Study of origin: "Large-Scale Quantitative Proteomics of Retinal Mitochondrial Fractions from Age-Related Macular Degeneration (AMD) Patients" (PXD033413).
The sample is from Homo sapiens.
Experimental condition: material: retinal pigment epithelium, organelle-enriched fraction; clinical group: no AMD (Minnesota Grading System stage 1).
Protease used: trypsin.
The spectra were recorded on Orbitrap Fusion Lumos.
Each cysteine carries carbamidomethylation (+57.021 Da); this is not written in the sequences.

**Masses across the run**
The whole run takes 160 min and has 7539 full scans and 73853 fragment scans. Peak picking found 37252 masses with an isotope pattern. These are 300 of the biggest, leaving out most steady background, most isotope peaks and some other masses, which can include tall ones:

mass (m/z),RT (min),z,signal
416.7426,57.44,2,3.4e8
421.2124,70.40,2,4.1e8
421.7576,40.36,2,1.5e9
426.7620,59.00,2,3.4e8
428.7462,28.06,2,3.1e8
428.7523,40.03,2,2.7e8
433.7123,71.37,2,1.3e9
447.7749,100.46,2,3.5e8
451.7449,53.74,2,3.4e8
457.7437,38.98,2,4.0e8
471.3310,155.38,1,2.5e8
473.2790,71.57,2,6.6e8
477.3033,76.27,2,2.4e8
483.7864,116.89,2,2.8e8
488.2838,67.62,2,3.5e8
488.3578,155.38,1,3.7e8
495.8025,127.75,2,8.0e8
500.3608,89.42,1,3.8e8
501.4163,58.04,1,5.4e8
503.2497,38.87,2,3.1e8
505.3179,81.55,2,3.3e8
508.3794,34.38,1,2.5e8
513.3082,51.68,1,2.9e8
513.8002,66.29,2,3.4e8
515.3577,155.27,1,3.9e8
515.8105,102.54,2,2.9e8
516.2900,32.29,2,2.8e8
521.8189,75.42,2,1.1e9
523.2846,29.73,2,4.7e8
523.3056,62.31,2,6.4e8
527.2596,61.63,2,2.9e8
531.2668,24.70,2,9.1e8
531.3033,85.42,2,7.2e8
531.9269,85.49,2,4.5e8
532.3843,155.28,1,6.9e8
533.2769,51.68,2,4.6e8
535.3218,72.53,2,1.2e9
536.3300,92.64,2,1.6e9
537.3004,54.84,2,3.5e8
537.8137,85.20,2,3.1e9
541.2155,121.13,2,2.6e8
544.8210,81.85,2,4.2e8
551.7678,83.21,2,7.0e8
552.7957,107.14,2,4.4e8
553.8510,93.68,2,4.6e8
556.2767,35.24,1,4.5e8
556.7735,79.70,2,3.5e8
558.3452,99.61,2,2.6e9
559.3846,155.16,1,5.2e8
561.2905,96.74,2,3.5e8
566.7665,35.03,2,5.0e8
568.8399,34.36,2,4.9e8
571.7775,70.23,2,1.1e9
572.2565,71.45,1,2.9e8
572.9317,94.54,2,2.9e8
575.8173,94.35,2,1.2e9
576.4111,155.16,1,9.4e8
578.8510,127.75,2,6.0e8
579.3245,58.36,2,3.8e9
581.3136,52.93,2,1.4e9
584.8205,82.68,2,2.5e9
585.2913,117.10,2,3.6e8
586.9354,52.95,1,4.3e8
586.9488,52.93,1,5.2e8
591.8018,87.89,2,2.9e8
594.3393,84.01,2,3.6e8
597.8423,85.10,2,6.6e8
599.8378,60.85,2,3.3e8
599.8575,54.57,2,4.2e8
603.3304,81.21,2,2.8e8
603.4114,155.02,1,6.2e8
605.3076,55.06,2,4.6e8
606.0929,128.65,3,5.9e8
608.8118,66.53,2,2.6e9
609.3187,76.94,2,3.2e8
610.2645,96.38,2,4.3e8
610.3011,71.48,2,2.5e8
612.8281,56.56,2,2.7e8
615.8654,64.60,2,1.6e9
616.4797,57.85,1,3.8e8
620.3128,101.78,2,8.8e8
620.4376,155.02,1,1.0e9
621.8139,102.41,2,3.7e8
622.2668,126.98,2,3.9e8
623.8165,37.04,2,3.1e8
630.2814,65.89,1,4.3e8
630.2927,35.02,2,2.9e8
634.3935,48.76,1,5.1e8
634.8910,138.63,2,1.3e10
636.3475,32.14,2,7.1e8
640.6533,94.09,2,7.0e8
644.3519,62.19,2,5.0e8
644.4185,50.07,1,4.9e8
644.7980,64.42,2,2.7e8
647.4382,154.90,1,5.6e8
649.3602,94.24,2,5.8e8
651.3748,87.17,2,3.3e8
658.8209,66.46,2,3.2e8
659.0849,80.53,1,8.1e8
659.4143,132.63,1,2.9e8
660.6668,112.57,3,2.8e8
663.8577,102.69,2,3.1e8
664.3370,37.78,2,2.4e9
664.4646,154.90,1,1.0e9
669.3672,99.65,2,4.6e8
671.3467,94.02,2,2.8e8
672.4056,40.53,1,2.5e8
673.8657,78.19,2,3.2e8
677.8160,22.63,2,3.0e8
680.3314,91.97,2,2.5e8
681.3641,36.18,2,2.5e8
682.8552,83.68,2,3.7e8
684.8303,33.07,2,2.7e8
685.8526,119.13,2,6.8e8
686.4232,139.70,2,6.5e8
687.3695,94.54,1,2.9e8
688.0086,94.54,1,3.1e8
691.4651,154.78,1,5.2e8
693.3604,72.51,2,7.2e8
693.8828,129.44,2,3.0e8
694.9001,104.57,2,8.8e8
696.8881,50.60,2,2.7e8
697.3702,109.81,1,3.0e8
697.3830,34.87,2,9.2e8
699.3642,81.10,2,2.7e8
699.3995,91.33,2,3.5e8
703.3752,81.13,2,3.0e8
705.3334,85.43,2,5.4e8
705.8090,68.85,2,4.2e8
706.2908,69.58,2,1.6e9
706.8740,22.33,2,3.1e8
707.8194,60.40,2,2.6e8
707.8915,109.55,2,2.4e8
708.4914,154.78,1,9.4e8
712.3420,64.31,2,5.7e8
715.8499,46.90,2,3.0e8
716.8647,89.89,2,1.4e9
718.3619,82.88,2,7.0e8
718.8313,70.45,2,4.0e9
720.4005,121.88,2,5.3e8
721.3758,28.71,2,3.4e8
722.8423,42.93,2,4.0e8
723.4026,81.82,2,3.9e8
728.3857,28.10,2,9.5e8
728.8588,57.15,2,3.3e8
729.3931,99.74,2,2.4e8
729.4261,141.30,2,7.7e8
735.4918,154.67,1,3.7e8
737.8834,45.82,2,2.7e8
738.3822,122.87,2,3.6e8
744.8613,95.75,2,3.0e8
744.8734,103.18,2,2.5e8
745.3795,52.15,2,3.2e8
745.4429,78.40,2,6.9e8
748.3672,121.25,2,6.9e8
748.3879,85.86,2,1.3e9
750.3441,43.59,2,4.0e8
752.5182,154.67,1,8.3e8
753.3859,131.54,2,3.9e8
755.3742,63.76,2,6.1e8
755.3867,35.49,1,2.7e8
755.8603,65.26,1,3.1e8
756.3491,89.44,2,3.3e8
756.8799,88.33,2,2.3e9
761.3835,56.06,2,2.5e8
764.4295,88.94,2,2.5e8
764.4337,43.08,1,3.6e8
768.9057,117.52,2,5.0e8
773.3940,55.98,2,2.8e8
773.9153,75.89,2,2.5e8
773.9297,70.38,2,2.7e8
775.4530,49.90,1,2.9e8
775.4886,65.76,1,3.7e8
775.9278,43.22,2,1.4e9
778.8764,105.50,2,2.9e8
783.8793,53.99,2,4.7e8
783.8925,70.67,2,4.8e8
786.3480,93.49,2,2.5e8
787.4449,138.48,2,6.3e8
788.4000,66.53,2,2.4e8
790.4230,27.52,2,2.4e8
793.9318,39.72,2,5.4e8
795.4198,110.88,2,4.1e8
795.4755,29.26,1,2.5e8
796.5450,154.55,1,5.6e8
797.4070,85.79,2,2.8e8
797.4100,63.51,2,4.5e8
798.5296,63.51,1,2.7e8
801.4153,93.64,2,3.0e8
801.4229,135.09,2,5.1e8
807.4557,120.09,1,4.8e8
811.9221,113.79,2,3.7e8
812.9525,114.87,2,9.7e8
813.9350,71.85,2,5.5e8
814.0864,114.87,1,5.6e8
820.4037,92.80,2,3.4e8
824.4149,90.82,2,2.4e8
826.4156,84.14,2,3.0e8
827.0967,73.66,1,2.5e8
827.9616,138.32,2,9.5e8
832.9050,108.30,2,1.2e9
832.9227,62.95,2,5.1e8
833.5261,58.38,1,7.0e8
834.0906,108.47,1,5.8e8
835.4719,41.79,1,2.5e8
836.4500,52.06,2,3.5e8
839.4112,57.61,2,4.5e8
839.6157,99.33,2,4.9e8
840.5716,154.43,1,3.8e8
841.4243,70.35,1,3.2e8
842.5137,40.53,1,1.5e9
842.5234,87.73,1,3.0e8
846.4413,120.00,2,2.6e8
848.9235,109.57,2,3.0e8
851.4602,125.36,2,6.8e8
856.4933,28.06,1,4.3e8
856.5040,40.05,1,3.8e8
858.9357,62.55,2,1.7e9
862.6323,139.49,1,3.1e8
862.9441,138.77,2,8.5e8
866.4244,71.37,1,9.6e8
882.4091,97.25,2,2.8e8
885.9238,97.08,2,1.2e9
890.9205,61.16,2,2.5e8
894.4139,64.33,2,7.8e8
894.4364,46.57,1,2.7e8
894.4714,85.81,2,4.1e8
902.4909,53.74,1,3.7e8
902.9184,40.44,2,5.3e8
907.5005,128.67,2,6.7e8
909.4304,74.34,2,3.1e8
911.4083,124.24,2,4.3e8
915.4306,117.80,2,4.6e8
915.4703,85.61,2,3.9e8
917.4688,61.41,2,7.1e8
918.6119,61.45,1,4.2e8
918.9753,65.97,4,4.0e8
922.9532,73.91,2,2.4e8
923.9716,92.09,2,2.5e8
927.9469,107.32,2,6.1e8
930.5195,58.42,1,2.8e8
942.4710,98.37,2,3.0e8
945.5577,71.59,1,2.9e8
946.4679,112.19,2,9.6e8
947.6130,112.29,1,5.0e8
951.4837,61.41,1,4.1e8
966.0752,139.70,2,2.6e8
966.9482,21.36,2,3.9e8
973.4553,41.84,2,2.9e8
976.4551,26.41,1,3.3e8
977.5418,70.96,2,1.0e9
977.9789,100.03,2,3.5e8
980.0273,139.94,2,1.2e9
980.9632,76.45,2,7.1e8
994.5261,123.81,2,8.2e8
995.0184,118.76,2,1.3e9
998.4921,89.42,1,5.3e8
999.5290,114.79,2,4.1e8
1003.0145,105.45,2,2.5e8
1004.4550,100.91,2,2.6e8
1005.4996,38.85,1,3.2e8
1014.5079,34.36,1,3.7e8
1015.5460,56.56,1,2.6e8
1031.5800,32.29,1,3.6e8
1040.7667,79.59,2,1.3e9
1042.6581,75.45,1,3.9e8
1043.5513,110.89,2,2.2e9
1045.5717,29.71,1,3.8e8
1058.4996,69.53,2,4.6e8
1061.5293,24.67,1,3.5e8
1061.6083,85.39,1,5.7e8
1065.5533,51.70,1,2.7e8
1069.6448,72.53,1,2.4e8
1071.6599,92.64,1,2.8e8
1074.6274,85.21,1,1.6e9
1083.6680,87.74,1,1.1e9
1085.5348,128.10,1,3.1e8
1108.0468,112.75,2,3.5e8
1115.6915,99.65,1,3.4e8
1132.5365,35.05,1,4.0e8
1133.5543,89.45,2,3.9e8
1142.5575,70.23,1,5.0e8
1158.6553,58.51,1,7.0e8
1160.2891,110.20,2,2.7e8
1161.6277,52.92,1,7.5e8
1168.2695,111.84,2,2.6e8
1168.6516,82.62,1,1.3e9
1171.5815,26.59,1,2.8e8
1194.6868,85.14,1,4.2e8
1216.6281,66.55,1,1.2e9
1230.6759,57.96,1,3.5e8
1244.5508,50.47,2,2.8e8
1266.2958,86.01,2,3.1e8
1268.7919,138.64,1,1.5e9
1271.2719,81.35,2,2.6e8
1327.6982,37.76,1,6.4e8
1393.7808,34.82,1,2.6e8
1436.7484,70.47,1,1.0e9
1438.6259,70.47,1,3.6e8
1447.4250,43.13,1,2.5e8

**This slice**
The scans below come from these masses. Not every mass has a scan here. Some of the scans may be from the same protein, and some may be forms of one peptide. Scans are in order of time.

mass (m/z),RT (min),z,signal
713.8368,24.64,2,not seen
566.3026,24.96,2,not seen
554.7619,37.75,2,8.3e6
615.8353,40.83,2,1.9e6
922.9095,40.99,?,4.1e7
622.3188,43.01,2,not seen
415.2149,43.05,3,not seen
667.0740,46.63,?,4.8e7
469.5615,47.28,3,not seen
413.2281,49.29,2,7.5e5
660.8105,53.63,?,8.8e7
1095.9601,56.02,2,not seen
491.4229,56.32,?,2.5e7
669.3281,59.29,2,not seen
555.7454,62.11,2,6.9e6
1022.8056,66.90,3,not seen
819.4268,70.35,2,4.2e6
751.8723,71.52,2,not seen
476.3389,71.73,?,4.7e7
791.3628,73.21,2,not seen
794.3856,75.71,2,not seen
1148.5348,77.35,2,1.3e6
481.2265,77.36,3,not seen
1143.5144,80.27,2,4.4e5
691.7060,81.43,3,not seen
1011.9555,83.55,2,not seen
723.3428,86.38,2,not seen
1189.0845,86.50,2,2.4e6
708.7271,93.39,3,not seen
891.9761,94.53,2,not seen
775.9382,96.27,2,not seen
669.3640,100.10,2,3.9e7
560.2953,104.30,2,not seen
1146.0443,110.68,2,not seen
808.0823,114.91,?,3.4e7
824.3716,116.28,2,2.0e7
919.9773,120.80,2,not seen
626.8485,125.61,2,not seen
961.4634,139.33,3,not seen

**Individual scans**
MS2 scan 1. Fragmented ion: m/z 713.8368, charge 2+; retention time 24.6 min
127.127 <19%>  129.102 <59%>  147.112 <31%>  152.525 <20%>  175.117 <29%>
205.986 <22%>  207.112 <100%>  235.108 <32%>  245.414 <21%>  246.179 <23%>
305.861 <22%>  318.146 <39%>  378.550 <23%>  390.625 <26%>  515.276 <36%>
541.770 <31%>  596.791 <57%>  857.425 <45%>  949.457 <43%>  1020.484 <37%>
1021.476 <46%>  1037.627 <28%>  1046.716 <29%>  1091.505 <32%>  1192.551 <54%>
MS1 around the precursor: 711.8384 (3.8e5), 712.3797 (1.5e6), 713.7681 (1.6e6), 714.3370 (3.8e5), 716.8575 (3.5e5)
Peptide: SFTAADSKDEEVK
Confidence in the match: firm, 99%
Lower-ranked matches: n/a
Matched peaks: 129.102 (y1-H2O), 147.112 (y1), 207.112 (a2), 235.108 (b2), 246.179 (y2), 318.146 (b3-H2O), 596.791 (y11²⁺), 949.457 (y8), 1020.484 (y9), 1091.505 (y10), 1192.551 (y11)

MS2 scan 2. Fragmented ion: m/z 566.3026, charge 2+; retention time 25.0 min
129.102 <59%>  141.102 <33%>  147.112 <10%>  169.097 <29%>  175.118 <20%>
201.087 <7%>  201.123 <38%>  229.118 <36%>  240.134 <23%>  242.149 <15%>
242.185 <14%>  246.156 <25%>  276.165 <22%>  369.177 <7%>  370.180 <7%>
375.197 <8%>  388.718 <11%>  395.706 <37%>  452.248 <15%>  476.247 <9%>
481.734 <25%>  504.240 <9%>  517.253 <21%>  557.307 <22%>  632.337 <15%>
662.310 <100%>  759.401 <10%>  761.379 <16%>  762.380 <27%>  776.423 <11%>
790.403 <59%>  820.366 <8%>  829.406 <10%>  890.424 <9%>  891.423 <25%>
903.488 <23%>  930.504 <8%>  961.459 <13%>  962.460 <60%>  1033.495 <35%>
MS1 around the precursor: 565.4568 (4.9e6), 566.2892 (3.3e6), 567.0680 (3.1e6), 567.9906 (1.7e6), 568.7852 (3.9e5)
Peptide: DIIKGEAETR
Confidence in the match: firm, 99%
Lower-ranked matches: n/a
Matched peaks: 175.118 (y1), 201.087 (internal-EA), 201.123 (a2), 229.118 (b2), 242.185 (internal-IK), 276.165 (y2), 395.706 (y7²⁺), 452.248 (y8²⁺), 476.247 (y4), 662.310 (y6), 790.403 (y7), 903.488 (y8)

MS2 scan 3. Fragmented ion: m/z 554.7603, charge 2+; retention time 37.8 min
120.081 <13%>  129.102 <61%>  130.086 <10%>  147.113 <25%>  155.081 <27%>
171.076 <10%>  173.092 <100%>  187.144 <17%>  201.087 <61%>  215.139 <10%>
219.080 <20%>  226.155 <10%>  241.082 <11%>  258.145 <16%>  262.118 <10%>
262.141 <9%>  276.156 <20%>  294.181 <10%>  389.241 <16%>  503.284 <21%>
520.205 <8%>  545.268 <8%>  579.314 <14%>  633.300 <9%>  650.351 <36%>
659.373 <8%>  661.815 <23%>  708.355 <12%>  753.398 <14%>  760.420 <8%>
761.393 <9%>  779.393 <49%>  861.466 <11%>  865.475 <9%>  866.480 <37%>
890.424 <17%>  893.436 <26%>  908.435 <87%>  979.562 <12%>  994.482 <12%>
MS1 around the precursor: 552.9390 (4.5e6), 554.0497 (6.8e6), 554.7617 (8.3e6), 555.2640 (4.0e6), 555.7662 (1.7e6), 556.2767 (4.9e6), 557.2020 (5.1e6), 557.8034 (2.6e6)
Peptide: AEEEFNIEK
Confidence in the match: firm, 99%
Lower-ranked matches: n/a
Matched peaks: 120.081 (imm(F)), 129.102 (y1-H2O), 130.086 (y1-NH3), 147.113 (y1), 173.092 (a2), 201.087 (b2), 258.145 (y2-H2O), 262.118 (internal-FN), 276.156 (y2), 389.241 (y3), 503.284 (y4), 520.205 (internal-EEFN), 650.351 (y5), 779.393 (y6), 890.424 (y7-H2O), 908.435 (y7)

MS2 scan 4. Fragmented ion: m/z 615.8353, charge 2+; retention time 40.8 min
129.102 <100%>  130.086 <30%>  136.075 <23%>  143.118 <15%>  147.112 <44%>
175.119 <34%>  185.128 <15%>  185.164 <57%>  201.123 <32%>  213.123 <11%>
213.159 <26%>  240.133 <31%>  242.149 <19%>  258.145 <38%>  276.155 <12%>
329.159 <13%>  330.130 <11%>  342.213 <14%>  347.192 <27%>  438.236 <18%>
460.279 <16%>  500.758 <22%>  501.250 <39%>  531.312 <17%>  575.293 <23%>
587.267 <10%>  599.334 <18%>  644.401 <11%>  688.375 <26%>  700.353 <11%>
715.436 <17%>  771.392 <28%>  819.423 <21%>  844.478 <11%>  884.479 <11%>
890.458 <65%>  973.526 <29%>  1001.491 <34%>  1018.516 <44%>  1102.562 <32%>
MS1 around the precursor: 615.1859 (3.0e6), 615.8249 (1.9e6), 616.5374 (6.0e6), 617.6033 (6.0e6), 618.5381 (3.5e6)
Peptide: VLQAMLHYQK
Confidence in the match: firm, 99%
Lower-ranked matches: n/a
Matched peaks: 129.102 (y1-H2O), 130.086 (y1-NH3), 136.075 (imm(Y)), 147.112 (y1), 185.164 (a2), 213.159 (b2), 242.149 (internal-LQ), 258.145 (y2-NH3), 438.236 (y3), 501.250 (y8-NH3²⁺), 575.293 (y4), 688.375 (y5), 819.423 (y6), 890.458 (y7), 1001.491 (y8-NH3), 1018.516 (y8)

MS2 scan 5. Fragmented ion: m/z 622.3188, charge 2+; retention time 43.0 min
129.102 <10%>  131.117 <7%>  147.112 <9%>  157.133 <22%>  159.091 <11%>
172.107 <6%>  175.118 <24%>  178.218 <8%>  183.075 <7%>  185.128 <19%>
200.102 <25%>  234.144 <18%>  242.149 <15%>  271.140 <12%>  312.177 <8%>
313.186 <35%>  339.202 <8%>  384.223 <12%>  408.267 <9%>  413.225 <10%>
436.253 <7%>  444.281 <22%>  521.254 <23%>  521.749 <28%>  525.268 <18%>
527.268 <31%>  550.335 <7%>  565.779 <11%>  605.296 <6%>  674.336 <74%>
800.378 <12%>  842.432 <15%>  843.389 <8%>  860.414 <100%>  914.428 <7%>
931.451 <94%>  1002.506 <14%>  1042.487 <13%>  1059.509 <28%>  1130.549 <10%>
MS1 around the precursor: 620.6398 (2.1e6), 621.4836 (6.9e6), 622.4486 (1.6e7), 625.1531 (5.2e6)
Peptide: LAQAWFNTHR
Confidence in the match: firm, 99%
Lower-ranked matches: n/a
Matched peaks: 157.133 (a2), 159.091 (imm(W)), 172.107 (internal-AQ-CO), 175.118 (y1), 185.128 (b2), 200.102 (internal-AQ), 271.140 (internal-AQA), 312.177 (y2), 313.186 (b3), 384.223 (b4), 413.225 (y3), 521.254 (y8-H2O²⁺), 521.749 (y8-NH3²⁺), 527.268 (y4), 565.779 (y9²⁺), 674.336 (y5), 843.389 (y6-NH3), 860.414 (y6), 914.428 (y7-NH3), 931.451 (y7), 1042.487 (y8-NH3), 1059.509 (y8), 1130.549 (y9)

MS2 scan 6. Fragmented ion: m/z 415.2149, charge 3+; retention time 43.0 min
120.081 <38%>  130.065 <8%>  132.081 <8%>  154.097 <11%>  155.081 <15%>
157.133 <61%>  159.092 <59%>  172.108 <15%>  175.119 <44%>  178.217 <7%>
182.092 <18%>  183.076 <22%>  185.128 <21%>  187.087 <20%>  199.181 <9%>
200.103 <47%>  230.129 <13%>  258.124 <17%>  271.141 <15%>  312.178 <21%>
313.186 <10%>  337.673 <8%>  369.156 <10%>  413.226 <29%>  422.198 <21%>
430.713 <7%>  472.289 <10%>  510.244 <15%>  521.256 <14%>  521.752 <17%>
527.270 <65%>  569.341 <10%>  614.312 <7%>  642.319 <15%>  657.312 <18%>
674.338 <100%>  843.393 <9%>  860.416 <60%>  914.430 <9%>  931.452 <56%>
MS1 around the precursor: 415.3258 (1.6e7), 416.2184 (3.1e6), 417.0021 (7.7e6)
The same neutral mass as scan 5, at another charge and at about the same time. Recurring here: scan 5's b3, y1, y2, y3, y4, y5, y6 and y7.
Peptide: LAQAWFNTHR
Confidence in the match: firm, 99%
Lower-ranked matches: n/a
Matched peaks: 120.081 (imm(F)), 157.133 (a2), 159.092 (imm(W)), 172.108 (internal-AQ-CO), 175.119 (y1), 185.128 (b2), 200.103 (internal-AQ), 230.129 (internal-AW-CO), 258.124 (internal-AW), 271.141 (internal-AQA), 312.178 (y2), 313.186 (b3), 337.673 (y5²⁺), 413.226 (y3), 422.198 (y6-NH3²⁺), 430.713 (y6²⁺), 510.244 (y4-NH3), 521.256 (y8-H2O²⁺), 521.752 (y8-H2O²⁺ iso1), 527.270 (y4), 657.312 (y5-NH3), 674.338 (y5), 843.393 (y6-NH3), 860.416 (y6), 914.430 (y7-NH3), 931.452 (y7)

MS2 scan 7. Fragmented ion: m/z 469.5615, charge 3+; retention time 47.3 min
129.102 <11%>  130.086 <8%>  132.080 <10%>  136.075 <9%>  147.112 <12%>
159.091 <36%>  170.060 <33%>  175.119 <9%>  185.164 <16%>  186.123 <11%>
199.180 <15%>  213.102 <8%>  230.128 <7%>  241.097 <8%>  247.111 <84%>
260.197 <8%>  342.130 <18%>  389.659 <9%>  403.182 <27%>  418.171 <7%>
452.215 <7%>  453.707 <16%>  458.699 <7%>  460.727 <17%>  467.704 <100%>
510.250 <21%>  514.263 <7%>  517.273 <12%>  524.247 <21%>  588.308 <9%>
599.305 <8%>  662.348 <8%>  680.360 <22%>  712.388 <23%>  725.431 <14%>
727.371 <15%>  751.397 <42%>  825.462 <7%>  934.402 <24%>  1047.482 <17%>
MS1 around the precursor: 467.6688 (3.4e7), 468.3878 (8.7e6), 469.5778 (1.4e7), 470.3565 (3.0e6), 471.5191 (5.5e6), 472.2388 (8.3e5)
Peptide: VGHSTAHDEIIPM
Confidence in the match: fair, 80%
Lower-ranked matches: n/a
Matched peaks: 129.102 (a2), 247.111 (y2), 403.182 (b8²⁺), 458.699 (b9-H2O²⁺), 467.704 (b9²⁺), 524.247 (b10²⁺), 934.402 (b9), 1047.482 (b10)

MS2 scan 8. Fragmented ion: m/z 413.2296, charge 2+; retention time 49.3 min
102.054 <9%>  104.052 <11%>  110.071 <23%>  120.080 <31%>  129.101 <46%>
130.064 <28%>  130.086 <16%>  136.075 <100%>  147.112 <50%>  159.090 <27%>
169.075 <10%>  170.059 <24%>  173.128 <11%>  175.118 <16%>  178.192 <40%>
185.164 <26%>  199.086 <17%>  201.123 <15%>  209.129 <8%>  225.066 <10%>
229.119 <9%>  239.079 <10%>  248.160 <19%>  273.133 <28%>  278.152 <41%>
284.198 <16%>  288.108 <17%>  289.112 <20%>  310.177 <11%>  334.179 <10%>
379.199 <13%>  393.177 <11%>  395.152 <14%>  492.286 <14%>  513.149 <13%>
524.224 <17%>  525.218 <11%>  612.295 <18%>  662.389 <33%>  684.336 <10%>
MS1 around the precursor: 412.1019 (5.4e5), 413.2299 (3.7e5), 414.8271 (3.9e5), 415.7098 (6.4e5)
Peptide: YGILMTK
Confidence in the match: firm, 99%
Lower-ranked matches: n/a
Matched peaks: 104.052 (imm(M)), 129.101 (y1-H2O), 130.086 (y1-NH3), 136.075 (imm(Y)), 147.112 (y1), 248.160 (y2), 284.198 (internal-GIL), 334.179 (b3), 379.199 (y3), 492.286 (y4), 662.389 (y6)

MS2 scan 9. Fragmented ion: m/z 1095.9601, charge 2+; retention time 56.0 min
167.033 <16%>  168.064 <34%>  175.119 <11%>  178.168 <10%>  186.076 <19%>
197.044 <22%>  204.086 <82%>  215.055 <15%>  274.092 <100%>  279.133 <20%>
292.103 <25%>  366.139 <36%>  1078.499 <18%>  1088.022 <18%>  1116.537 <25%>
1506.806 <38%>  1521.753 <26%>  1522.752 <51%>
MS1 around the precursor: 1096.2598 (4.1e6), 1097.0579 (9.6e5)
Peptide: no peptide assigned

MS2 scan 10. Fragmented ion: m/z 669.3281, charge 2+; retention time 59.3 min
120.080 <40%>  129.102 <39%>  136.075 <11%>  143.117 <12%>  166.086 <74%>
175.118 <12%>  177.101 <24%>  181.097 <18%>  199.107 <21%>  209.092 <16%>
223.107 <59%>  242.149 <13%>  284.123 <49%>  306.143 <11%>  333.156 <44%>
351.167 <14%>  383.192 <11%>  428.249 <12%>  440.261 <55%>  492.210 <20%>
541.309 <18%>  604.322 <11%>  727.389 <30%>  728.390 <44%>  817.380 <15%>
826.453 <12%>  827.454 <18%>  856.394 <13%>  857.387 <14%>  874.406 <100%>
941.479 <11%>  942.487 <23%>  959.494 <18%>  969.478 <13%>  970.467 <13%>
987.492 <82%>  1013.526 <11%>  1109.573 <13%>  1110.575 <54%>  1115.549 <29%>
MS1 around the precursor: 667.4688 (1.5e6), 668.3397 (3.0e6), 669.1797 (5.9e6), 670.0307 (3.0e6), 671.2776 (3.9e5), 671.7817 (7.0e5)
Peptide: KLADQCTGLQGF
Confidence in the match: firm, 99%
Lower-ranked matches: n/a
Matched peaks: 120.080 (imm(F)), 166.086 (y1), 223.107 (y2), 242.149 (internal-LQ), 333.156 (y3-H2O), 351.167 (y3), 428.249 (b4), 817.380 (b7), 856.394 (b8-H2O), 857.387 (b8-NH3), 874.406 (b8), 959.494 (a9), 969.478 (b9-H2O), 970.467 (b9-NH3), 987.492 (b9), 1115.549 (b10)

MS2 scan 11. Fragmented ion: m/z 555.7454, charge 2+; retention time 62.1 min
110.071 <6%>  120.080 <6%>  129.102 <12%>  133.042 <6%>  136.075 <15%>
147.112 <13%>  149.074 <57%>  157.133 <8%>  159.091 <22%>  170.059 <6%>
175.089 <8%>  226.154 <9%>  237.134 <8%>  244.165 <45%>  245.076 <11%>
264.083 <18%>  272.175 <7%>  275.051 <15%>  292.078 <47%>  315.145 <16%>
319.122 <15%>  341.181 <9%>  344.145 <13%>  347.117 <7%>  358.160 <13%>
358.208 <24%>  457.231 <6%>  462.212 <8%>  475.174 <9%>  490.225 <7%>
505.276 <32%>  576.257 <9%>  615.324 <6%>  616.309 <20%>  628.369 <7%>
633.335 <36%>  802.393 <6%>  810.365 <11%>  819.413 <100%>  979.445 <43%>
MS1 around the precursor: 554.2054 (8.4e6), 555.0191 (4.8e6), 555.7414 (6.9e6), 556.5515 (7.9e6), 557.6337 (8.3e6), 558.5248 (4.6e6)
Peptide: MCWQFNPK
Confidence in the match: firm, 99%
Lower-ranked matches: n/a
Matched peaks: 120.080 (imm(F)), 129.102 (y1-H2O), 133.042 (imm(C(cam))), 147.112 (y1), 159.091 (imm(W)), 226.154 (y2-H2O), 244.165 (y2), 264.083 (a2), 292.078 (b2), 315.145 (internal-WQ), 319.122 (internal-CW-CO), 341.181 (y3-NH3), 347.117 (internal-CW), 358.208 (y3), 462.212 (internal-WQF), 475.174 (internal-CWQ), 490.225 (y7²⁺), 505.276 (y4), 576.257 (internal-WQFN), 616.309 (y5-NH3), 633.335 (y5), 802.393 (y6-NH3), 819.413 (y6), 979.445 (y7)

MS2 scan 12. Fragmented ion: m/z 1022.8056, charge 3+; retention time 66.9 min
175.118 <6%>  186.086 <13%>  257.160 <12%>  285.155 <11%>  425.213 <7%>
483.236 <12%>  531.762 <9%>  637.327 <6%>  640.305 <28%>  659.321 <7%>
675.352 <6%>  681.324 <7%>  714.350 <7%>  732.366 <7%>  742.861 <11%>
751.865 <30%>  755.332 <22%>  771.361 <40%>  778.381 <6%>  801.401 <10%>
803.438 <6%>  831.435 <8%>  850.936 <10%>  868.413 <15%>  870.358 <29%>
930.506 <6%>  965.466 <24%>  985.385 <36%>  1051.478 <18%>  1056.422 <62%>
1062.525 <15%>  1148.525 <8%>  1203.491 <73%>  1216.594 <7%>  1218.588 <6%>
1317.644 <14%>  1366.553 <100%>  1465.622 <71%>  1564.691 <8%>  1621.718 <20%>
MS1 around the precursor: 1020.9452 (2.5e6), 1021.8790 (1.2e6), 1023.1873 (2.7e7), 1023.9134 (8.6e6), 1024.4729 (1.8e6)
Peptide: GGAVGGEKDPPPPGTQGVVYFADDDNTYSR
Confidence in the match: firm, 99%
Lower-ranked matches: n/a
Matched peaks: 175.118 (y1), 186.086 (b3), 257.160 (a4), 285.155 (b4), 425.213 (y3), 483.236 (b11²⁺), 531.762 (b12²⁺), 640.305 (y5), 659.321 (b15²⁺), 714.350 (b16-H2O²⁺), 742.861 (b17-H2O²⁺), 751.865 (b17²⁺), 755.332 (y6), 771.361 (b9), 801.401 (b18²⁺), 850.936 (b19²⁺), 868.413 (b10), 870.358 (y7), 965.466 (b11), 985.385 (y8), 1051.478 (y19²⁺), 1056.422 (y9), 1062.525 (b12), 1148.525 (y21²⁺), 1203.491 (y10), 1216.594 (b14), 1317.644 (b15), 1366.553 (y11), 1465.622 (y12), 1564.691 (y13), 1621.718 (y14)

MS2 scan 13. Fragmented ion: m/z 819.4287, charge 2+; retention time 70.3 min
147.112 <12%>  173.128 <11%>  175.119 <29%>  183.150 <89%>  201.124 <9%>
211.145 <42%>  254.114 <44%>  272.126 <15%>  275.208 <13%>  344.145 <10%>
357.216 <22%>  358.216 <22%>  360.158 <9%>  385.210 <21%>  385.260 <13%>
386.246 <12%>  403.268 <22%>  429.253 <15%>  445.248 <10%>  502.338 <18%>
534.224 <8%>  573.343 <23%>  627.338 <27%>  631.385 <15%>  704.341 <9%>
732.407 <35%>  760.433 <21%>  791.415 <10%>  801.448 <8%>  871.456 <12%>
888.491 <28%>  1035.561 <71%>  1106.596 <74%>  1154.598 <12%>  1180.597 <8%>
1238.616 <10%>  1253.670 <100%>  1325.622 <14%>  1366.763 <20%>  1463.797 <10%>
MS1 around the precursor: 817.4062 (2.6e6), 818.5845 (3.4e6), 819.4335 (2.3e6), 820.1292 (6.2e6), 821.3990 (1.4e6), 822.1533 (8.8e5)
Peptide: SSPIFAFQEEVQKK
Confidence in the match: firm, 99%
Lower-ranked matches: n/a
Matched peaks: 147.112 (y1), 183.150 (internal-PI-CO), 211.145 (internal-PI), 254.114 (b3-H2O), 272.126 (b3), 275.208 (y2), 357.216 (a4), 358.216 (internal-PIF), 385.210 (b4), 385.260 (y3-H2O), 386.246 (y3-NH3), 403.268 (y3), 429.253 (internal-PIFA), 445.248 (internal-SPIF), 502.338 (y4), 534.224 (internal-FQEE), 627.338 (y10²⁺), 631.385 (y5), 732.407 (y12²⁺), 760.433 (y6), 871.456 (y7-NH3), 888.491 (y7), 1035.561 (y8), 1106.596 (y9), 1253.670 (y10), 1366.763 (y11), 1463.797 (y12)

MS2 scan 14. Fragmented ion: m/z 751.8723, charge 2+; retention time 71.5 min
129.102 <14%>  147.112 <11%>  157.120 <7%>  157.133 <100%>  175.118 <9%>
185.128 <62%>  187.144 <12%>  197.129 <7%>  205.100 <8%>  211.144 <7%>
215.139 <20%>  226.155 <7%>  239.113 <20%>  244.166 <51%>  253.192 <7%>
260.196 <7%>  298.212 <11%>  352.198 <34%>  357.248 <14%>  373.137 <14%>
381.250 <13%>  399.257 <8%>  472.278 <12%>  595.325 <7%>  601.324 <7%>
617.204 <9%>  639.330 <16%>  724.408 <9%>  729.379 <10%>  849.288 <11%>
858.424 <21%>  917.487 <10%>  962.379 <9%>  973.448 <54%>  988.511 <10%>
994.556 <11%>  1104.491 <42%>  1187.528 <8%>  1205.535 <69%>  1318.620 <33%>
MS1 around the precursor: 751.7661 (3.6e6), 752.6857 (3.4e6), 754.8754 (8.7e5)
Peptide: AILTMDEQEDLPK
Confidence in the match: firm, 99%
Lower-ranked matches: n/a
Matched peaks: 129.102 (y1-H2O), 147.112 (y1), 157.133 (a2), 185.128 (b2), 187.144 (internal-LT-CO), 197.129 (internal-LT-H2O), 211.144 (internal-LP), 215.139 (internal-LT), 226.155 (y2-H2O), 244.166 (y2), 298.212 (b3), 357.248 (y3), 373.137 (internal-DEQ), 381.250 (b4-H2O), 399.257 (b4), 472.278 (y4), 601.324 (y5), 729.379 (y6), 858.424 (y7), 973.448 (y8), 1104.491 (y9), 1187.528 (y10-H2O), 1205.535 (y10), 1318.620 (y11)

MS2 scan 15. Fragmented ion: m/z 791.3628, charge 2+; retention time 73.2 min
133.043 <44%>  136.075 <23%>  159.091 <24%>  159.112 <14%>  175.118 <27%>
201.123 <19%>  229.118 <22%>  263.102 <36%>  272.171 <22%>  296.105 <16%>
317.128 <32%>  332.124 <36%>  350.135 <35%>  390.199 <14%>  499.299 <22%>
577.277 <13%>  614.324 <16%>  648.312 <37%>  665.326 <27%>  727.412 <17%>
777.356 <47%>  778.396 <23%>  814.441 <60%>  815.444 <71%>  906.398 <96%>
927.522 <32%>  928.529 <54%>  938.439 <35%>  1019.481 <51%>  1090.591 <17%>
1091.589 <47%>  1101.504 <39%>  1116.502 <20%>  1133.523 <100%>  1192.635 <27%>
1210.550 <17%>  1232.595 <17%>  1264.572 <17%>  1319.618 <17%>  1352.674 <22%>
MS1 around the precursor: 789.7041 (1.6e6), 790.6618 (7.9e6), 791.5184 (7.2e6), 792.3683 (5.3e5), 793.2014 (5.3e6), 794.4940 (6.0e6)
Peptide: FDSVNLEEACLER
Confidence in the match: firm, 99%
Lower-ranked matches: n/a
Matched peaks: 133.043 (imm(C(cam))), 175.118 (y1), 263.102 (b2), 332.124 (b3-H2O), 350.135 (b3), 577.277 (y4), 648.312 (y5), 777.356 (y6), 906.398 (y7), 1019.481 (y8), 1116.502 (y9-NH3), 1133.523 (y9), 1232.595 (y10), 1319.618 (y11)
Likely interfering peptide: VECTYISIDQVPR (2+), giving 229.118 (b2), 272.171 (y2), 499.299 (y4), 614.324 (y5), 727.412 (y6), 814.441 (y7), 927.522 (y8), 1090.591 (y9)

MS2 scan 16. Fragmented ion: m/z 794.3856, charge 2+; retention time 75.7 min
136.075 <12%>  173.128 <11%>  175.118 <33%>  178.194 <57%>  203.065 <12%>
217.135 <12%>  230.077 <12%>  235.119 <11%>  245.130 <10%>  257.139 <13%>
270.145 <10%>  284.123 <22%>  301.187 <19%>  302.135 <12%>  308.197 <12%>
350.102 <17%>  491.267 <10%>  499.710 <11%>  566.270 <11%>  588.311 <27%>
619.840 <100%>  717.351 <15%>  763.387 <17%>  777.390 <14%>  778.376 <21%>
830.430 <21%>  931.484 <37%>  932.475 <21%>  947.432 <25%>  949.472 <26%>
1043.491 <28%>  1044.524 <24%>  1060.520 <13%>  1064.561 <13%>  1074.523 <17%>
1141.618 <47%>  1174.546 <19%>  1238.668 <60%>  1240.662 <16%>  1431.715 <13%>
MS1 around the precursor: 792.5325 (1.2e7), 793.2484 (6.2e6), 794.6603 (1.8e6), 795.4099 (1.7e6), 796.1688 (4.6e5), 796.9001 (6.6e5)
Peptide: SDM(ox)PPLTLEGIQDR
Confidence in the match: firm, 99%
Lower-ranked matches: n/a
Matched peaks: 175.118 (y1), 203.065 (b2), 308.197 (internal-PPL), 350.102 (b3), 588.311 (y5), 619.840 (y11²⁺), 717.351 (y6), 830.430 (y7), 931.484 (y8), 1141.618 (y10), 1238.668 (y11)

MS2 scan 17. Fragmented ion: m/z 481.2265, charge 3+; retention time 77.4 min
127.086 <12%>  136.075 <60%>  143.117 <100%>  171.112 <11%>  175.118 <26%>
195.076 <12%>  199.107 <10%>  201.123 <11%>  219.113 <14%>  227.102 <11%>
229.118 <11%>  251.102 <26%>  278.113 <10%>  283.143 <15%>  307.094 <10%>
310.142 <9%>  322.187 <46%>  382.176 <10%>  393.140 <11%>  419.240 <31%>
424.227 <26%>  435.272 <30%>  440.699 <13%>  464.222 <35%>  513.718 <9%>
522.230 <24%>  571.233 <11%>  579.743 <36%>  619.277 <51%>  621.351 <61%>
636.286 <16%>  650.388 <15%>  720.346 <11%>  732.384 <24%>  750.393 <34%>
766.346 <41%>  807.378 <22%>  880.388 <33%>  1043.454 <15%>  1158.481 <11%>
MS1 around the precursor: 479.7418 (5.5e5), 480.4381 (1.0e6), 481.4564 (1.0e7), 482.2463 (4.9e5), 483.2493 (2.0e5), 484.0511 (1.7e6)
Peptide: GLIDYNFHCFR
Confidence in the match: firm, 99%
Lower-ranked matches: n/a
Matched peaks: 136.075 (imm(Y)), 143.117 (a2), 171.112 (b2), 175.118 (y1), 201.123 (internal-ID-CO), 229.118 (internal-ID), 278.113 (internal-YN), 310.142 (y4²⁺), 322.187 (y2), 393.140 (internal-DYN), 440.699 (y6²⁺), 513.718 (y7-NH3²⁺), 522.230 (y7²⁺), 571.233 (y8-NH3²⁺), 579.743 (y8²⁺), 619.277 (y4), 636.286 (y9²⁺), 766.346 (y5), 880.388 (y6), 1043.454 (y7), 1158.481 (y8)

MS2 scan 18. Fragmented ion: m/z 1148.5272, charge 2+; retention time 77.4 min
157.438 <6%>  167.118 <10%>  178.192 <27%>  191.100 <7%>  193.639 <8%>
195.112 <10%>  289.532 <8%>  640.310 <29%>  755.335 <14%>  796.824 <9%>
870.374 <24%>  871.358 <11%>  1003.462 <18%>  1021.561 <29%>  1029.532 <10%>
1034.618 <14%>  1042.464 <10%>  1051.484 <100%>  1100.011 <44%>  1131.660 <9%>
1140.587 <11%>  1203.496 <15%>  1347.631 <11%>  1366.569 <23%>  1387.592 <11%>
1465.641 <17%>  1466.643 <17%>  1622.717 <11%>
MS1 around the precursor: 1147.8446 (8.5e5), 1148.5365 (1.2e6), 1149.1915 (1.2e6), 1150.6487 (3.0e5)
Compared with scan 12, this peptide measures about 770.36 Da lighter. Shared peaks include that scan's y5, y6, y7, y10, y11, y12 and y19²⁺. Moved by the same mass: that scan's b11 to 195.112 (b2 here).
Peptide: PPPPGTQGVVYFADDDNTYSR
Confidence in the match: good, 90%
Lower-ranked matches: n/a
Matched peaks: 167.118 (a2), 195.112 (b2), 640.310 (y5), 755.335 (y6), 870.374 (y7), 1042.464 (y19-H2O²⁺), 1051.484 (y19²⁺), 1100.011 (y20²⁺), 1203.496 (y10), 1366.569 (y11), 1465.641 (y12), 1466.643 (y12 iso1)

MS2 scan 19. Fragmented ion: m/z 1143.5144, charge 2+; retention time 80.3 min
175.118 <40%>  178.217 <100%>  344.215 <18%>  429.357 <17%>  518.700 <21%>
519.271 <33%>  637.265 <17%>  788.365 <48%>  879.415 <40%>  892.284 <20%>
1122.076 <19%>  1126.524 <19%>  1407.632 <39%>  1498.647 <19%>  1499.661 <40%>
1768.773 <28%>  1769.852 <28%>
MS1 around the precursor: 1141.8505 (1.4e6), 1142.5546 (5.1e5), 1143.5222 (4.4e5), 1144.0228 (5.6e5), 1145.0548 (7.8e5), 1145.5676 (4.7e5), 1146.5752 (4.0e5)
Peptide: SGFARPGDVEFEDFSQPMNR
Confidence in the match: tentative, 60%
Lower-ranked matches: n/a
Matched peaks: 175.118 (y1), 519.271 (b5), 788.365 (b8), 879.415 (y7), 1407.632 (b13), 1498.647 (y12)

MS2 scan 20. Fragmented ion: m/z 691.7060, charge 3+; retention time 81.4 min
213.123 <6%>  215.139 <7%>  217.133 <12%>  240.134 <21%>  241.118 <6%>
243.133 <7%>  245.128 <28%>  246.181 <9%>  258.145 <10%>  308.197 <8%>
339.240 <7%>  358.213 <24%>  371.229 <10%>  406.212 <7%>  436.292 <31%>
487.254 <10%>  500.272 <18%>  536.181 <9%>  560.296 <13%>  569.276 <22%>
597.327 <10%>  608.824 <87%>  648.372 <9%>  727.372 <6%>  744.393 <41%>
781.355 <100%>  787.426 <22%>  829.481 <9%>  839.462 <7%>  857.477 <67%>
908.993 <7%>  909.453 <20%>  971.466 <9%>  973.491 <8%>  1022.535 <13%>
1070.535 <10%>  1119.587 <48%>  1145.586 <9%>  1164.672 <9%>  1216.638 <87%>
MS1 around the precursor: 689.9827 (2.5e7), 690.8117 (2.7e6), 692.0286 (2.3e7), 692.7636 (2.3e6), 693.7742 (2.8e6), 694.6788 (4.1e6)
Peptide: KEIEPFLPPLKPDYCVK
Confidence in the match: firm, 99%
Lower-ranked matches: n/a
Matched peaks: 215.139 (internal-EI-CO), 217.133 (internal-PF-CO), 240.134 (b2-H2O), 241.118 (b2-NH3), 243.133 (internal-EI), 245.128 (internal-PF), 246.181 (y2), 258.145 (b2), 308.197 (internal-LPP), 339.240 (internal-PLK), 358.213 (internal-PFL), 371.229 (b3), 406.212 (y3), 436.292 (internal-PPLK), 487.254 (internal-IEPF), 500.272 (b4), 536.181 (internal-PDYC), 560.296 (y9²⁺), 569.276 (y4), 597.327 (b5), 608.824 (y10²⁺), 648.372 (internal-PPLKPD), 727.372 (b6-NH3), 744.393 (b6), 781.355 (y6), 787.426 (y13²⁺), 829.481 (a7), 839.462 (b7-H2O), 857.477 (b7), 909.453 (y7), 1022.535 (y8), 1119.587 (y9), 1164.672 (b10), 1216.638 (y10)

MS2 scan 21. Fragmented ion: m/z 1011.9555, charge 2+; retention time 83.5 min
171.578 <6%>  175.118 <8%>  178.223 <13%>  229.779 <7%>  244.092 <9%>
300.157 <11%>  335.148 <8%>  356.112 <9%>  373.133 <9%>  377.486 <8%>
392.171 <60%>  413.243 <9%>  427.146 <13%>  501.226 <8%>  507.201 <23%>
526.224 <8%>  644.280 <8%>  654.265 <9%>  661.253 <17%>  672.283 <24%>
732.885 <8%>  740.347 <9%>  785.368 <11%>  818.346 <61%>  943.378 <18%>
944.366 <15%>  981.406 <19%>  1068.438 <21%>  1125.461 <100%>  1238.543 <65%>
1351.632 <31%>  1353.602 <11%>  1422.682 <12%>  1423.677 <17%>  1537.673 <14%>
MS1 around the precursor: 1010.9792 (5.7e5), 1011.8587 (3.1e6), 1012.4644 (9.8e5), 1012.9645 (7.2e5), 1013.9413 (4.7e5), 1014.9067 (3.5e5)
Peptide: LDQEDALLGSYPVDDGCR
Confidence in the match: firm, 99%
Lower-ranked matches: n/a
Matched peaks: 175.118 (y1), 244.092 (internal-DQ), 300.157 (internal-DAL), 335.148 (y2), 373.133 (internal-DQE), 392.171 (y3), 507.201 (y4), 654.265 (b6-H2O), 672.283 (b6), 785.368 (b7), 818.346 (y7), 981.406 (y8), 1068.438 (y9), 1125.461 (y10), 1238.543 (y11), 1351.632 (y12), 1422.682 (y13), 1423.677 (y13 iso1), 1537.673 (y14)

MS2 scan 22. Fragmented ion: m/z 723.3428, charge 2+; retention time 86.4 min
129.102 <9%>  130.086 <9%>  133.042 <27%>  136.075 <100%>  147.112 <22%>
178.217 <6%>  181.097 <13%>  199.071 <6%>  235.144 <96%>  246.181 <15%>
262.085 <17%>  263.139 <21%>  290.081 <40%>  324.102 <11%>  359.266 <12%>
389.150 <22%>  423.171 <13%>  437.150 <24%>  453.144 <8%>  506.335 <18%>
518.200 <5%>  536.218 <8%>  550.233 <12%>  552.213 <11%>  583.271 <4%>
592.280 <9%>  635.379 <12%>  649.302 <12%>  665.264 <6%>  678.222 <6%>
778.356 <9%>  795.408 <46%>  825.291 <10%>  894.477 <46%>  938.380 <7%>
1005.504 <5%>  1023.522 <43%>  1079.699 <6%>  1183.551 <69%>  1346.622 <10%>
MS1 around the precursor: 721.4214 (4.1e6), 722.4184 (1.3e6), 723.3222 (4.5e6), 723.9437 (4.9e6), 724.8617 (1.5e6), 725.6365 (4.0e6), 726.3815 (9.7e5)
Peptide: VYCEVCEFLVK
Confidence in the match: firm, 99%
Lower-ranked matches: n/a
Matched peaks: 129.102 (y1-H2O), 130.086 (y1-NH3), 133.042 (imm(C(cam))), 136.075 (imm(Y)), 147.112 (y1), 235.144 (a2), 246.181 (y2), 262.085 (internal-CE-CO), 263.139 (b2), 290.081 (internal-CE), 324.102 (internal-YC), 359.266 (y3), 389.150 (internal-CEV), 423.171 (b3), 437.150 (internal-CEF), 453.144 (internal-YCE), 506.335 (y4), 536.218 (internal-VCEF), 550.233 (internal-CEFL), 552.213 (b4), 583.271 (y9-H2O²⁺), 592.280 (y9²⁺), 635.379 (y5), 795.408 (y6), 894.477 (y7), 1005.504 (y8-H2O), 1023.522 (y8), 1183.551 (y9), 1346.622 (y10)

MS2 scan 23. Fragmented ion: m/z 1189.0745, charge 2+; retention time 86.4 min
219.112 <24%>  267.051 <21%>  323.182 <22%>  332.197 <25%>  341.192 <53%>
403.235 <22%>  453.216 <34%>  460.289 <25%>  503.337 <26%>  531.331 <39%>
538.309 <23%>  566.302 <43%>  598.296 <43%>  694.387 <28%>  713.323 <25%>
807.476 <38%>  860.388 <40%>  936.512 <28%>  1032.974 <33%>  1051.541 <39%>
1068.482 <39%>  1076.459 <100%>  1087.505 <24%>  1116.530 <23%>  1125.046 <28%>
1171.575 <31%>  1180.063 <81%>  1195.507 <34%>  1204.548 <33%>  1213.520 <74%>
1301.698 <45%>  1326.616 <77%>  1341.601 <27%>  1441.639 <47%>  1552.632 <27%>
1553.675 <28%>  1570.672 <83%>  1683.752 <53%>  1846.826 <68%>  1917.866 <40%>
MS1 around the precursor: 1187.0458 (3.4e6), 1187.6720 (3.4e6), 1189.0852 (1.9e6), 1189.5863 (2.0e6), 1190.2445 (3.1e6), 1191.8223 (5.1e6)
Peptide: KLAFAYLEDLHSEFDEQHGK
Confidence in the match: firm, 99%
Lower-ranked matches: n/a
Matched peaks: 219.112 (internal-AF), 323.182 (y3-H2O), 332.197 (internal-LAF), 341.192 (y3), 403.235 (internal-LAFA), 453.216 (internal-AFAY), 460.289 (b4), 503.337 (a5), 531.331 (b5), 598.296 (y5), 694.387 (b6), 713.323 (y6), 807.476 (b7), 860.388 (y7), 936.512 (b8), 1032.974 (y17²⁺), 1051.541 (b9), 1068.482 (y18²⁺), 1076.459 (y9), 1087.505 (b18²⁺), 1116.530 (y19-NH3²⁺), 1125.046 (y19²⁺), 1180.063 (prec-H2O²⁺), 1195.507 (y10-H2O), 1213.520 (y10), 1301.698 (b11), 1326.616 (y11), 1441.639 (y12), 1553.675 (y13-NH3), 1570.672 (y13), 1683.752 (y14), 1846.826 (y15), 1917.866 (y16)

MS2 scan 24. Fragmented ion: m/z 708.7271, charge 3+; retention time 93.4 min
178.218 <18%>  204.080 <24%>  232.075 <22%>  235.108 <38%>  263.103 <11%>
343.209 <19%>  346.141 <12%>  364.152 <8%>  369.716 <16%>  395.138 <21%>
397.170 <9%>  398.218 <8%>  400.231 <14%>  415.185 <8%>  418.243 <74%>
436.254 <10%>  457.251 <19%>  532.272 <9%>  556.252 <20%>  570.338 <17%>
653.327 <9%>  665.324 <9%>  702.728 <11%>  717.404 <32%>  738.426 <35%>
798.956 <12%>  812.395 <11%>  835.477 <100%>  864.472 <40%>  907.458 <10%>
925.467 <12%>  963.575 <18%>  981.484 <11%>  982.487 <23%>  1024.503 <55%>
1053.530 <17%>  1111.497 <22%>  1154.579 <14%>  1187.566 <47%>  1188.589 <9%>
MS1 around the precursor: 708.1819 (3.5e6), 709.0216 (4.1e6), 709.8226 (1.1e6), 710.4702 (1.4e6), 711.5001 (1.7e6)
Peptide: unidentified

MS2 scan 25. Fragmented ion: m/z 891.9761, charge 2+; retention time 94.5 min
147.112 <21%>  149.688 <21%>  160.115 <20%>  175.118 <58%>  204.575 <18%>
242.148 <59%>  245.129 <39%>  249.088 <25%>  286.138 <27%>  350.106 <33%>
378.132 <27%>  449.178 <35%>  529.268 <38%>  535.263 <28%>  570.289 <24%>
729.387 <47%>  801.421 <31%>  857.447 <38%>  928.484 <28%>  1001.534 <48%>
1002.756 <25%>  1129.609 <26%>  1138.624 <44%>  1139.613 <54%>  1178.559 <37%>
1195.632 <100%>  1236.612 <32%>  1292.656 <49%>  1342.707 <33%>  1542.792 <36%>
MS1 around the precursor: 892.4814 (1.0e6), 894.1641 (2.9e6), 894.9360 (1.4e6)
Peptide: IQAQFGPLAQLSPQER
Confidence in the match: firm, 99%
Lower-ranked matches: n/a
Matched peaks: 175.118 (y1), 242.148 (b2), 529.268 (y4), 729.387 (y6), 857.447 (y7), 928.484 (y8), 1138.624 (y10), 1195.632 (y11), 1342.707 (y12)

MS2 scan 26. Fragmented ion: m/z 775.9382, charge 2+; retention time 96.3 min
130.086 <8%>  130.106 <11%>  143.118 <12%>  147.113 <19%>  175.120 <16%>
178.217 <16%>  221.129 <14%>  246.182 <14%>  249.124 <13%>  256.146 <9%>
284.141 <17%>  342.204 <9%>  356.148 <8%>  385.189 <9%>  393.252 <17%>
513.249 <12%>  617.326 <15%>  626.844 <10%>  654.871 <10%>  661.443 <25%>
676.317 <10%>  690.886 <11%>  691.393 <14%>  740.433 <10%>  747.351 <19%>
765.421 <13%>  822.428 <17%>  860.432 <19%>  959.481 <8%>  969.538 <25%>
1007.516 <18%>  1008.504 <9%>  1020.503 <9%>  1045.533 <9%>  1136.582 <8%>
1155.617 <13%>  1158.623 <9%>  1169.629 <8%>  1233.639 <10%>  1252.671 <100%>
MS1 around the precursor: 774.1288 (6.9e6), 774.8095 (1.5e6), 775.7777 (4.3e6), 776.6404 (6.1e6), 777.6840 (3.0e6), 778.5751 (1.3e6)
Peptide: GLKPWTQYAIFVK
Confidence in the match: firm, 99%
Lower-ranked matches: n/a
Matched peaks: 130.086 (y1-NH3), 143.118 (a2), 147.113 (y1), 246.182 (y2), 256.146 (internal-PW-CO), 284.141 (internal-PW), 385.189 (internal-PWT), 393.252 (y3), 513.249 (internal-PWTQ), 626.844 (y10²⁺), 690.886 (y11²⁺), 691.393 (y11²⁺ iso1), 740.433 (y6), 969.538 (y8), 1045.533 (b9), 1155.617 (y9), 1158.623 (b10), 1252.671 (y10)

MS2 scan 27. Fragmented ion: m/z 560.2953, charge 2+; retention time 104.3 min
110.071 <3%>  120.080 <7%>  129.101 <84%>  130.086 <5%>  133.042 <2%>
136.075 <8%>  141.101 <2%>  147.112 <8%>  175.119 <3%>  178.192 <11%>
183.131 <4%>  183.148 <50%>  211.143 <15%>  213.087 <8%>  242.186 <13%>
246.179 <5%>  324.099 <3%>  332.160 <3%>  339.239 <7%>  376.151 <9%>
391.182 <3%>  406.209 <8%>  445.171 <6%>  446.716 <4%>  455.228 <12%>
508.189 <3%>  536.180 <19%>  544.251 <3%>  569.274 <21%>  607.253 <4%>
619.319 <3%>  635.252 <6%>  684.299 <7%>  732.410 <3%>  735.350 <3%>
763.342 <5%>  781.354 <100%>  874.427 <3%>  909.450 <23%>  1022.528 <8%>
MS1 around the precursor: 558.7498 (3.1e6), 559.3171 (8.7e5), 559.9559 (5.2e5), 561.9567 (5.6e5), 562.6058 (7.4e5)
Against scan 20, the neutral mass is about 953.52 Da lighter. Shared peaks include that scan's y2, y3, y4, y6, y7 and y8.
Peptide: PLKPDYCVK
Confidence in the match: firm, 99%
Lower-ranked matches: n/a
Matched peaks: 129.101 (y1-H2O), 130.086 (y1-NH3), 133.042 (imm(C(cam))), 136.075 (imm(Y)), 147.112 (y1), 183.148 (a2), 211.143 (b2), 213.087 (internal-PD), 242.186 (internal-LK), 246.179 (y2), 324.099 (internal-YC), 339.239 (b3), 376.151 (internal-PDY), 391.182 (y6²⁺), 406.209 (y3), 446.716 (y7-NH3²⁺), 455.228 (y7²⁺), 536.180 (internal-PDYC), 569.274 (y4), 635.252 (internal-PDYCV), 684.299 (y5), 763.342 (y6-H2O), 781.354 (y6), 909.450 (y7), 1022.528 (y8)

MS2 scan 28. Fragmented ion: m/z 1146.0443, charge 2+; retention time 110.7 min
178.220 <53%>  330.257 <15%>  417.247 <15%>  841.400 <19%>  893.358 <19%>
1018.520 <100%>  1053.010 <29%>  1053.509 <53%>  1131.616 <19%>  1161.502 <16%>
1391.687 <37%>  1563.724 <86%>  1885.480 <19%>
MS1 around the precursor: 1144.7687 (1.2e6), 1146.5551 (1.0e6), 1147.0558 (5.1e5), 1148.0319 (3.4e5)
Peptide: ADGTGPTKGDMEIPFEEVLER
Confidence in the match: good, 90%
Lower-ranked matches: n/a
Matched peaks: 417.247 (y3), 1018.520 (y8), 1053.010 (y19²⁺), 1053.509 (y19²⁺ iso1), 1131.616 (y9), 1391.687 (y11), 1563.724 (y13)

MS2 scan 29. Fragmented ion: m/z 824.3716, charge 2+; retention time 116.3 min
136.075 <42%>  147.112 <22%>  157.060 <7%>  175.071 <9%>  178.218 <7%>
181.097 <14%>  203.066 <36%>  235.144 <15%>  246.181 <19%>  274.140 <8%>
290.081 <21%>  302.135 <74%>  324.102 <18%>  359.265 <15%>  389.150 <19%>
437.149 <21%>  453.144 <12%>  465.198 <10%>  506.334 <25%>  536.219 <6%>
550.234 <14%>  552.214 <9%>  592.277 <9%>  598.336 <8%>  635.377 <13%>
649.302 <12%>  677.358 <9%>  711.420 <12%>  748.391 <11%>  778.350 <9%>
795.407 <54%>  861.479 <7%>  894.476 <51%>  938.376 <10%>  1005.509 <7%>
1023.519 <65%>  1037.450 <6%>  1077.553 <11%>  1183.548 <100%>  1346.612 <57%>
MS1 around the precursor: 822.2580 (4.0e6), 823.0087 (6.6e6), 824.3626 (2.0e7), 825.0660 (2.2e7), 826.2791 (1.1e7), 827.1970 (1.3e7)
Against scan 22, the neutral mass is about 202.06 Da heavier. The peaks in common include that scan's y4, y5, y6, y7, y8, y9, y9²⁺ and y10. Moved by the same mass: that scan's b2 to 465.198 (b4 here).
Peptide: SDVYCEVCEFLVK
Confidence in the match: firm, 99%
Lower-ranked matches: n/a
Matched peaks: 136.075 (imm(Y)), 147.112 (y1), 175.071 (a2), 203.066 (b2), 246.181 (y2), 274.140 (a3), 290.081 (internal-CE), 302.135 (b3), 324.102 (internal-YC), 359.265 (y3), 389.150 (internal-CEV), 437.149 (internal-CEF), 453.144 (internal-YCE), 465.198 (b4), 506.334 (y4), 536.219 (internal-VCEF), 550.234 (internal-CEFL), 552.214 (internal-VYCE), 592.277 (y9²⁺), 635.377 (y5), 795.407 (y6), 894.476 (y7), 1005.509 (y8-H2O), 1023.519 (y8), 1183.548 (y9), 1346.612 (y10)

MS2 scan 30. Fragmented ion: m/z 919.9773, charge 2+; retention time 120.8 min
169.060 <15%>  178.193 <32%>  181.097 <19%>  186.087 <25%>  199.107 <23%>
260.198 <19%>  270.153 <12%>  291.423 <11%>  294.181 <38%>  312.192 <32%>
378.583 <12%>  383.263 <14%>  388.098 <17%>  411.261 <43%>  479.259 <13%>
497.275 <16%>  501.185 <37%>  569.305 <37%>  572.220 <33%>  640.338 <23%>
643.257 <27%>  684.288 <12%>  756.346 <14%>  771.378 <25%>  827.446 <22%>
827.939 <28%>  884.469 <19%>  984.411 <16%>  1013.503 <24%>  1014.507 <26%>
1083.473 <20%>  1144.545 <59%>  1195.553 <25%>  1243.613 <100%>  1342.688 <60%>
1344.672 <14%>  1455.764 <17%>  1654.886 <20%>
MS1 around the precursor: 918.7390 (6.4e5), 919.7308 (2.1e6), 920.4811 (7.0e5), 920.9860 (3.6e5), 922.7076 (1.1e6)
Peptide: GQPTLVVMELMAHGDLK
Confidence in the match: firm, 99%
Lower-ranked matches: n/a
Matched peaks: 169.060 (b2-NH3), 181.097 (internal-PT-H2O), 186.087 (b2), 199.107 (internal-PT), 260.198 (y2), 294.181 (internal-PTL-H2O), 312.192 (internal-PTL), 411.261 (internal-PTLV), 479.259 (b5-H2O), 497.275 (b5), 569.305 (y5), 640.338 (y6), 771.378 (y7), 827.446 (y15²⁺), 884.469 (y8), 1013.503 (y9), 1014.507 (y9 iso1), 1144.545 (y10), 1243.613 (y11), 1342.688 (y12), 1455.764 (y13)

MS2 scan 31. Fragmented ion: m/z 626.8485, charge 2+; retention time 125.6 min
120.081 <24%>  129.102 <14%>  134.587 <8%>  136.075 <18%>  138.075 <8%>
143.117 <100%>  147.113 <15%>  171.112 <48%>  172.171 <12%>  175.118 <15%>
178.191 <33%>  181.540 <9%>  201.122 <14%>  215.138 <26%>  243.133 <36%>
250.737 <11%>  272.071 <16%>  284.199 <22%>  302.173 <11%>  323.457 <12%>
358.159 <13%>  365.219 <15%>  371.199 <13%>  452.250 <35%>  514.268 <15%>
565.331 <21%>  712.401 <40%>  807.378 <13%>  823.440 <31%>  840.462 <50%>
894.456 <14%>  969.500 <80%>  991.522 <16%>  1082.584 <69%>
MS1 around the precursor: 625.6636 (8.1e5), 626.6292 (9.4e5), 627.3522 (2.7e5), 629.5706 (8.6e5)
Peptide: AVLEQFLSFAK
Confidence in the match: firm, 99%
Lower-ranked matches: n/a
Matched peaks: 120.081 (imm(F)), 129.102 (y1-H2O), 143.117 (a2), 147.113 (y1), 171.112 (b2), 201.122 (y2-NH3), 215.138 (internal-LE-CO), 243.133 (internal-LE), 284.199 (b3), 365.219 (y3), 452.250 (y4), 565.331 (y5), 712.401 (y6), 823.440 (y7-NH3), 840.462 (y7), 969.500 (y8), 1082.584 (y9)

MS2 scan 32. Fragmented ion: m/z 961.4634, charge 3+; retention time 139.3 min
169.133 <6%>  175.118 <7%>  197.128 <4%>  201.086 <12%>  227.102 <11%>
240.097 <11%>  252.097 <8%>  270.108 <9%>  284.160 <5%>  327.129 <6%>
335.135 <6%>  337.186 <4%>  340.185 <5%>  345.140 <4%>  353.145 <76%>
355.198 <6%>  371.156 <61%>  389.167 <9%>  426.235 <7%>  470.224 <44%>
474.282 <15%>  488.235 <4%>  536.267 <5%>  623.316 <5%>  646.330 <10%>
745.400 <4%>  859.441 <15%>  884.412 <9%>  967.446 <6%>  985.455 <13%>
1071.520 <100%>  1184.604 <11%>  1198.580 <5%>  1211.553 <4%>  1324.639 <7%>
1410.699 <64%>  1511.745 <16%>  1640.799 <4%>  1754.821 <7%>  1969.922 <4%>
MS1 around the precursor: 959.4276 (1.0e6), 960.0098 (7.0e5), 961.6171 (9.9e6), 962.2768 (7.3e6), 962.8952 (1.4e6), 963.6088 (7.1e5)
Peptide: (ac)-ASSTVPVSAAGSANETPEIPDNVGDWLR
Confidence in the match: firm, 99%
Lower-ranked matches: n/a
Matched peaks: 169.133 (internal-VP-CO), 175.118 (y1), 197.128 (internal-VP), 201.086 (b2), 227.102 (internal-PE), 270.108 (b3-H2O), 284.160 (internal-PVS), 327.129 (internal-PDN), 340.185 (internal-PEI), 345.140 (internal-NET), 355.198 (internal-PVSA), 371.156 (b4-H2O), 389.167 (b4), 426.235 (internal-PVSAA), 470.224 (b5-H2O), 474.282 (y3), 488.235 (b5), 536.267 (y9²⁺), 646.330 (y5), 745.400 (y6), 859.441 (y7), 1071.520 (y9), 1184.604 (y10), 1410.699 (y12), 1511.745 (y13), 1640.799 (y14), 1754.821 (y15), 1969.922 (y18)

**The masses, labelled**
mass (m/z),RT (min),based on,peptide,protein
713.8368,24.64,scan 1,SFTAADSKDEEVK,SLC66A2
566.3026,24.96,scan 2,DIIKGEAETR,INSR
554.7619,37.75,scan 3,AEEEFNIEK,ATP6V1E1 (or a close relative)
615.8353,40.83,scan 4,VLQAMLHYQK,DAAM1
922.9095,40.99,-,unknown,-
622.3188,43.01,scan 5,LAQAWFNTHR,CCDC47
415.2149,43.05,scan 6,LAQAWFNTHR,CCDC47
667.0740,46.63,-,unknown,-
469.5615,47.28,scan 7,VGHSTAHDEIIPM (uncertain),"MLEC, if the peptide is right"
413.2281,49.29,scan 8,YGILMTK,MYO5C
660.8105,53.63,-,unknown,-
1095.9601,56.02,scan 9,unknown,-
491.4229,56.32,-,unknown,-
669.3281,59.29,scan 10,KLADQCTGLQGF,TUBA1A (or a close relative)
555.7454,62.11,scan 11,MCWQFNPK,INSR
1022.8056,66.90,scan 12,GGAVGGEKDPPPPGTQGVVYFADDDNTYSR,B3GAT3
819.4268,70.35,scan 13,SSPIFAFQEEVQKK,SLC46A3
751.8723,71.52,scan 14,AILTMDEQEDLPK,DAAM1
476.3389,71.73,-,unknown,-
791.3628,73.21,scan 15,FDSVNLEEACLER,ADCY9
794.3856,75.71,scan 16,SDM(ox)PPLTLEGIQDR,NDUFAB1
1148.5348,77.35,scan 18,PPPPGTQGVVYFADDDNTYSR,B3GAT3
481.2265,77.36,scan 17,GLIDYNFHCFR,RRAGC (or a close relative)
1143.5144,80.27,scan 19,SGFARPGDVEFEDFSQPMNR (uncertain),"TRIP10, if the peptide is right"
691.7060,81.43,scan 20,KEIEPFLPPLKPDYCVK,RDH10
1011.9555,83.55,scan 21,LDQEDALLGSYPVDDGCR,TBCB
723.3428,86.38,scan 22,VYCEVCEFLVK,PSAP
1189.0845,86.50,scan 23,KLAFAYLEDLHSEFDEQHGK,SEC22B
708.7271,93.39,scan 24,unknown,-
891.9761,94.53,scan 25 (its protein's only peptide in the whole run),IQAQFGPLAQLSPQER,STAT5B (rests on one peptide)
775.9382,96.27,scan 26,GLKPWTQYAIFVK,INSR
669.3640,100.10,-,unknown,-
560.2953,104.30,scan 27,PLKPDYCVK,RDH10
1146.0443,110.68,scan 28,ADGTGPTKGDMEIPFEEVLER,WFS1
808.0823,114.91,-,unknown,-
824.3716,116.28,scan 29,SDVYCEVCEFLVK,PSAP
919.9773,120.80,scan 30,GQPTLVVMELMAHGDLK,INSR
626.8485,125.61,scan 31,AVLEQFLSFAK,NBEA
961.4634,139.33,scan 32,(ac)-ASSTVPVSAAGSANETPEIPDNVGDWLR,TOMM6

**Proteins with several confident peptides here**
- Scans 2, 11, 26 and 30: 4 peptides of Insulin receptor (INSR, P06213). These scans cover residues 582-594, 1044-1053, 1096-1112 and 1271-1278 of its 1382 residues.
- Scans 4 and 14: 2 peptides of Disheveled-associated activator of morphogenesis 1 (DAAM1, Q9Y4D1). These scans cover residues 240-249 and 713-725 of its 1078 residues.
- Scans 12 and 18: 2 peptides of Galactosylgalactosylxylosylprotein 3-beta-glucuronosyltransferase 3 (B3GAT3, O94766). These scans cover residues 172-201 of its 335 residues.
- Scans 20 and 27: 2 peptides of Retinol dehydrogenase 10 (RDH10, Q8IZV5). These scans cover residues 258-274 of its 341 residues.
- Scans 22 and 29: 2 peptides of Prosaposin (PSAP, P07602). These scans cover residues 311-323 of its 524 residues.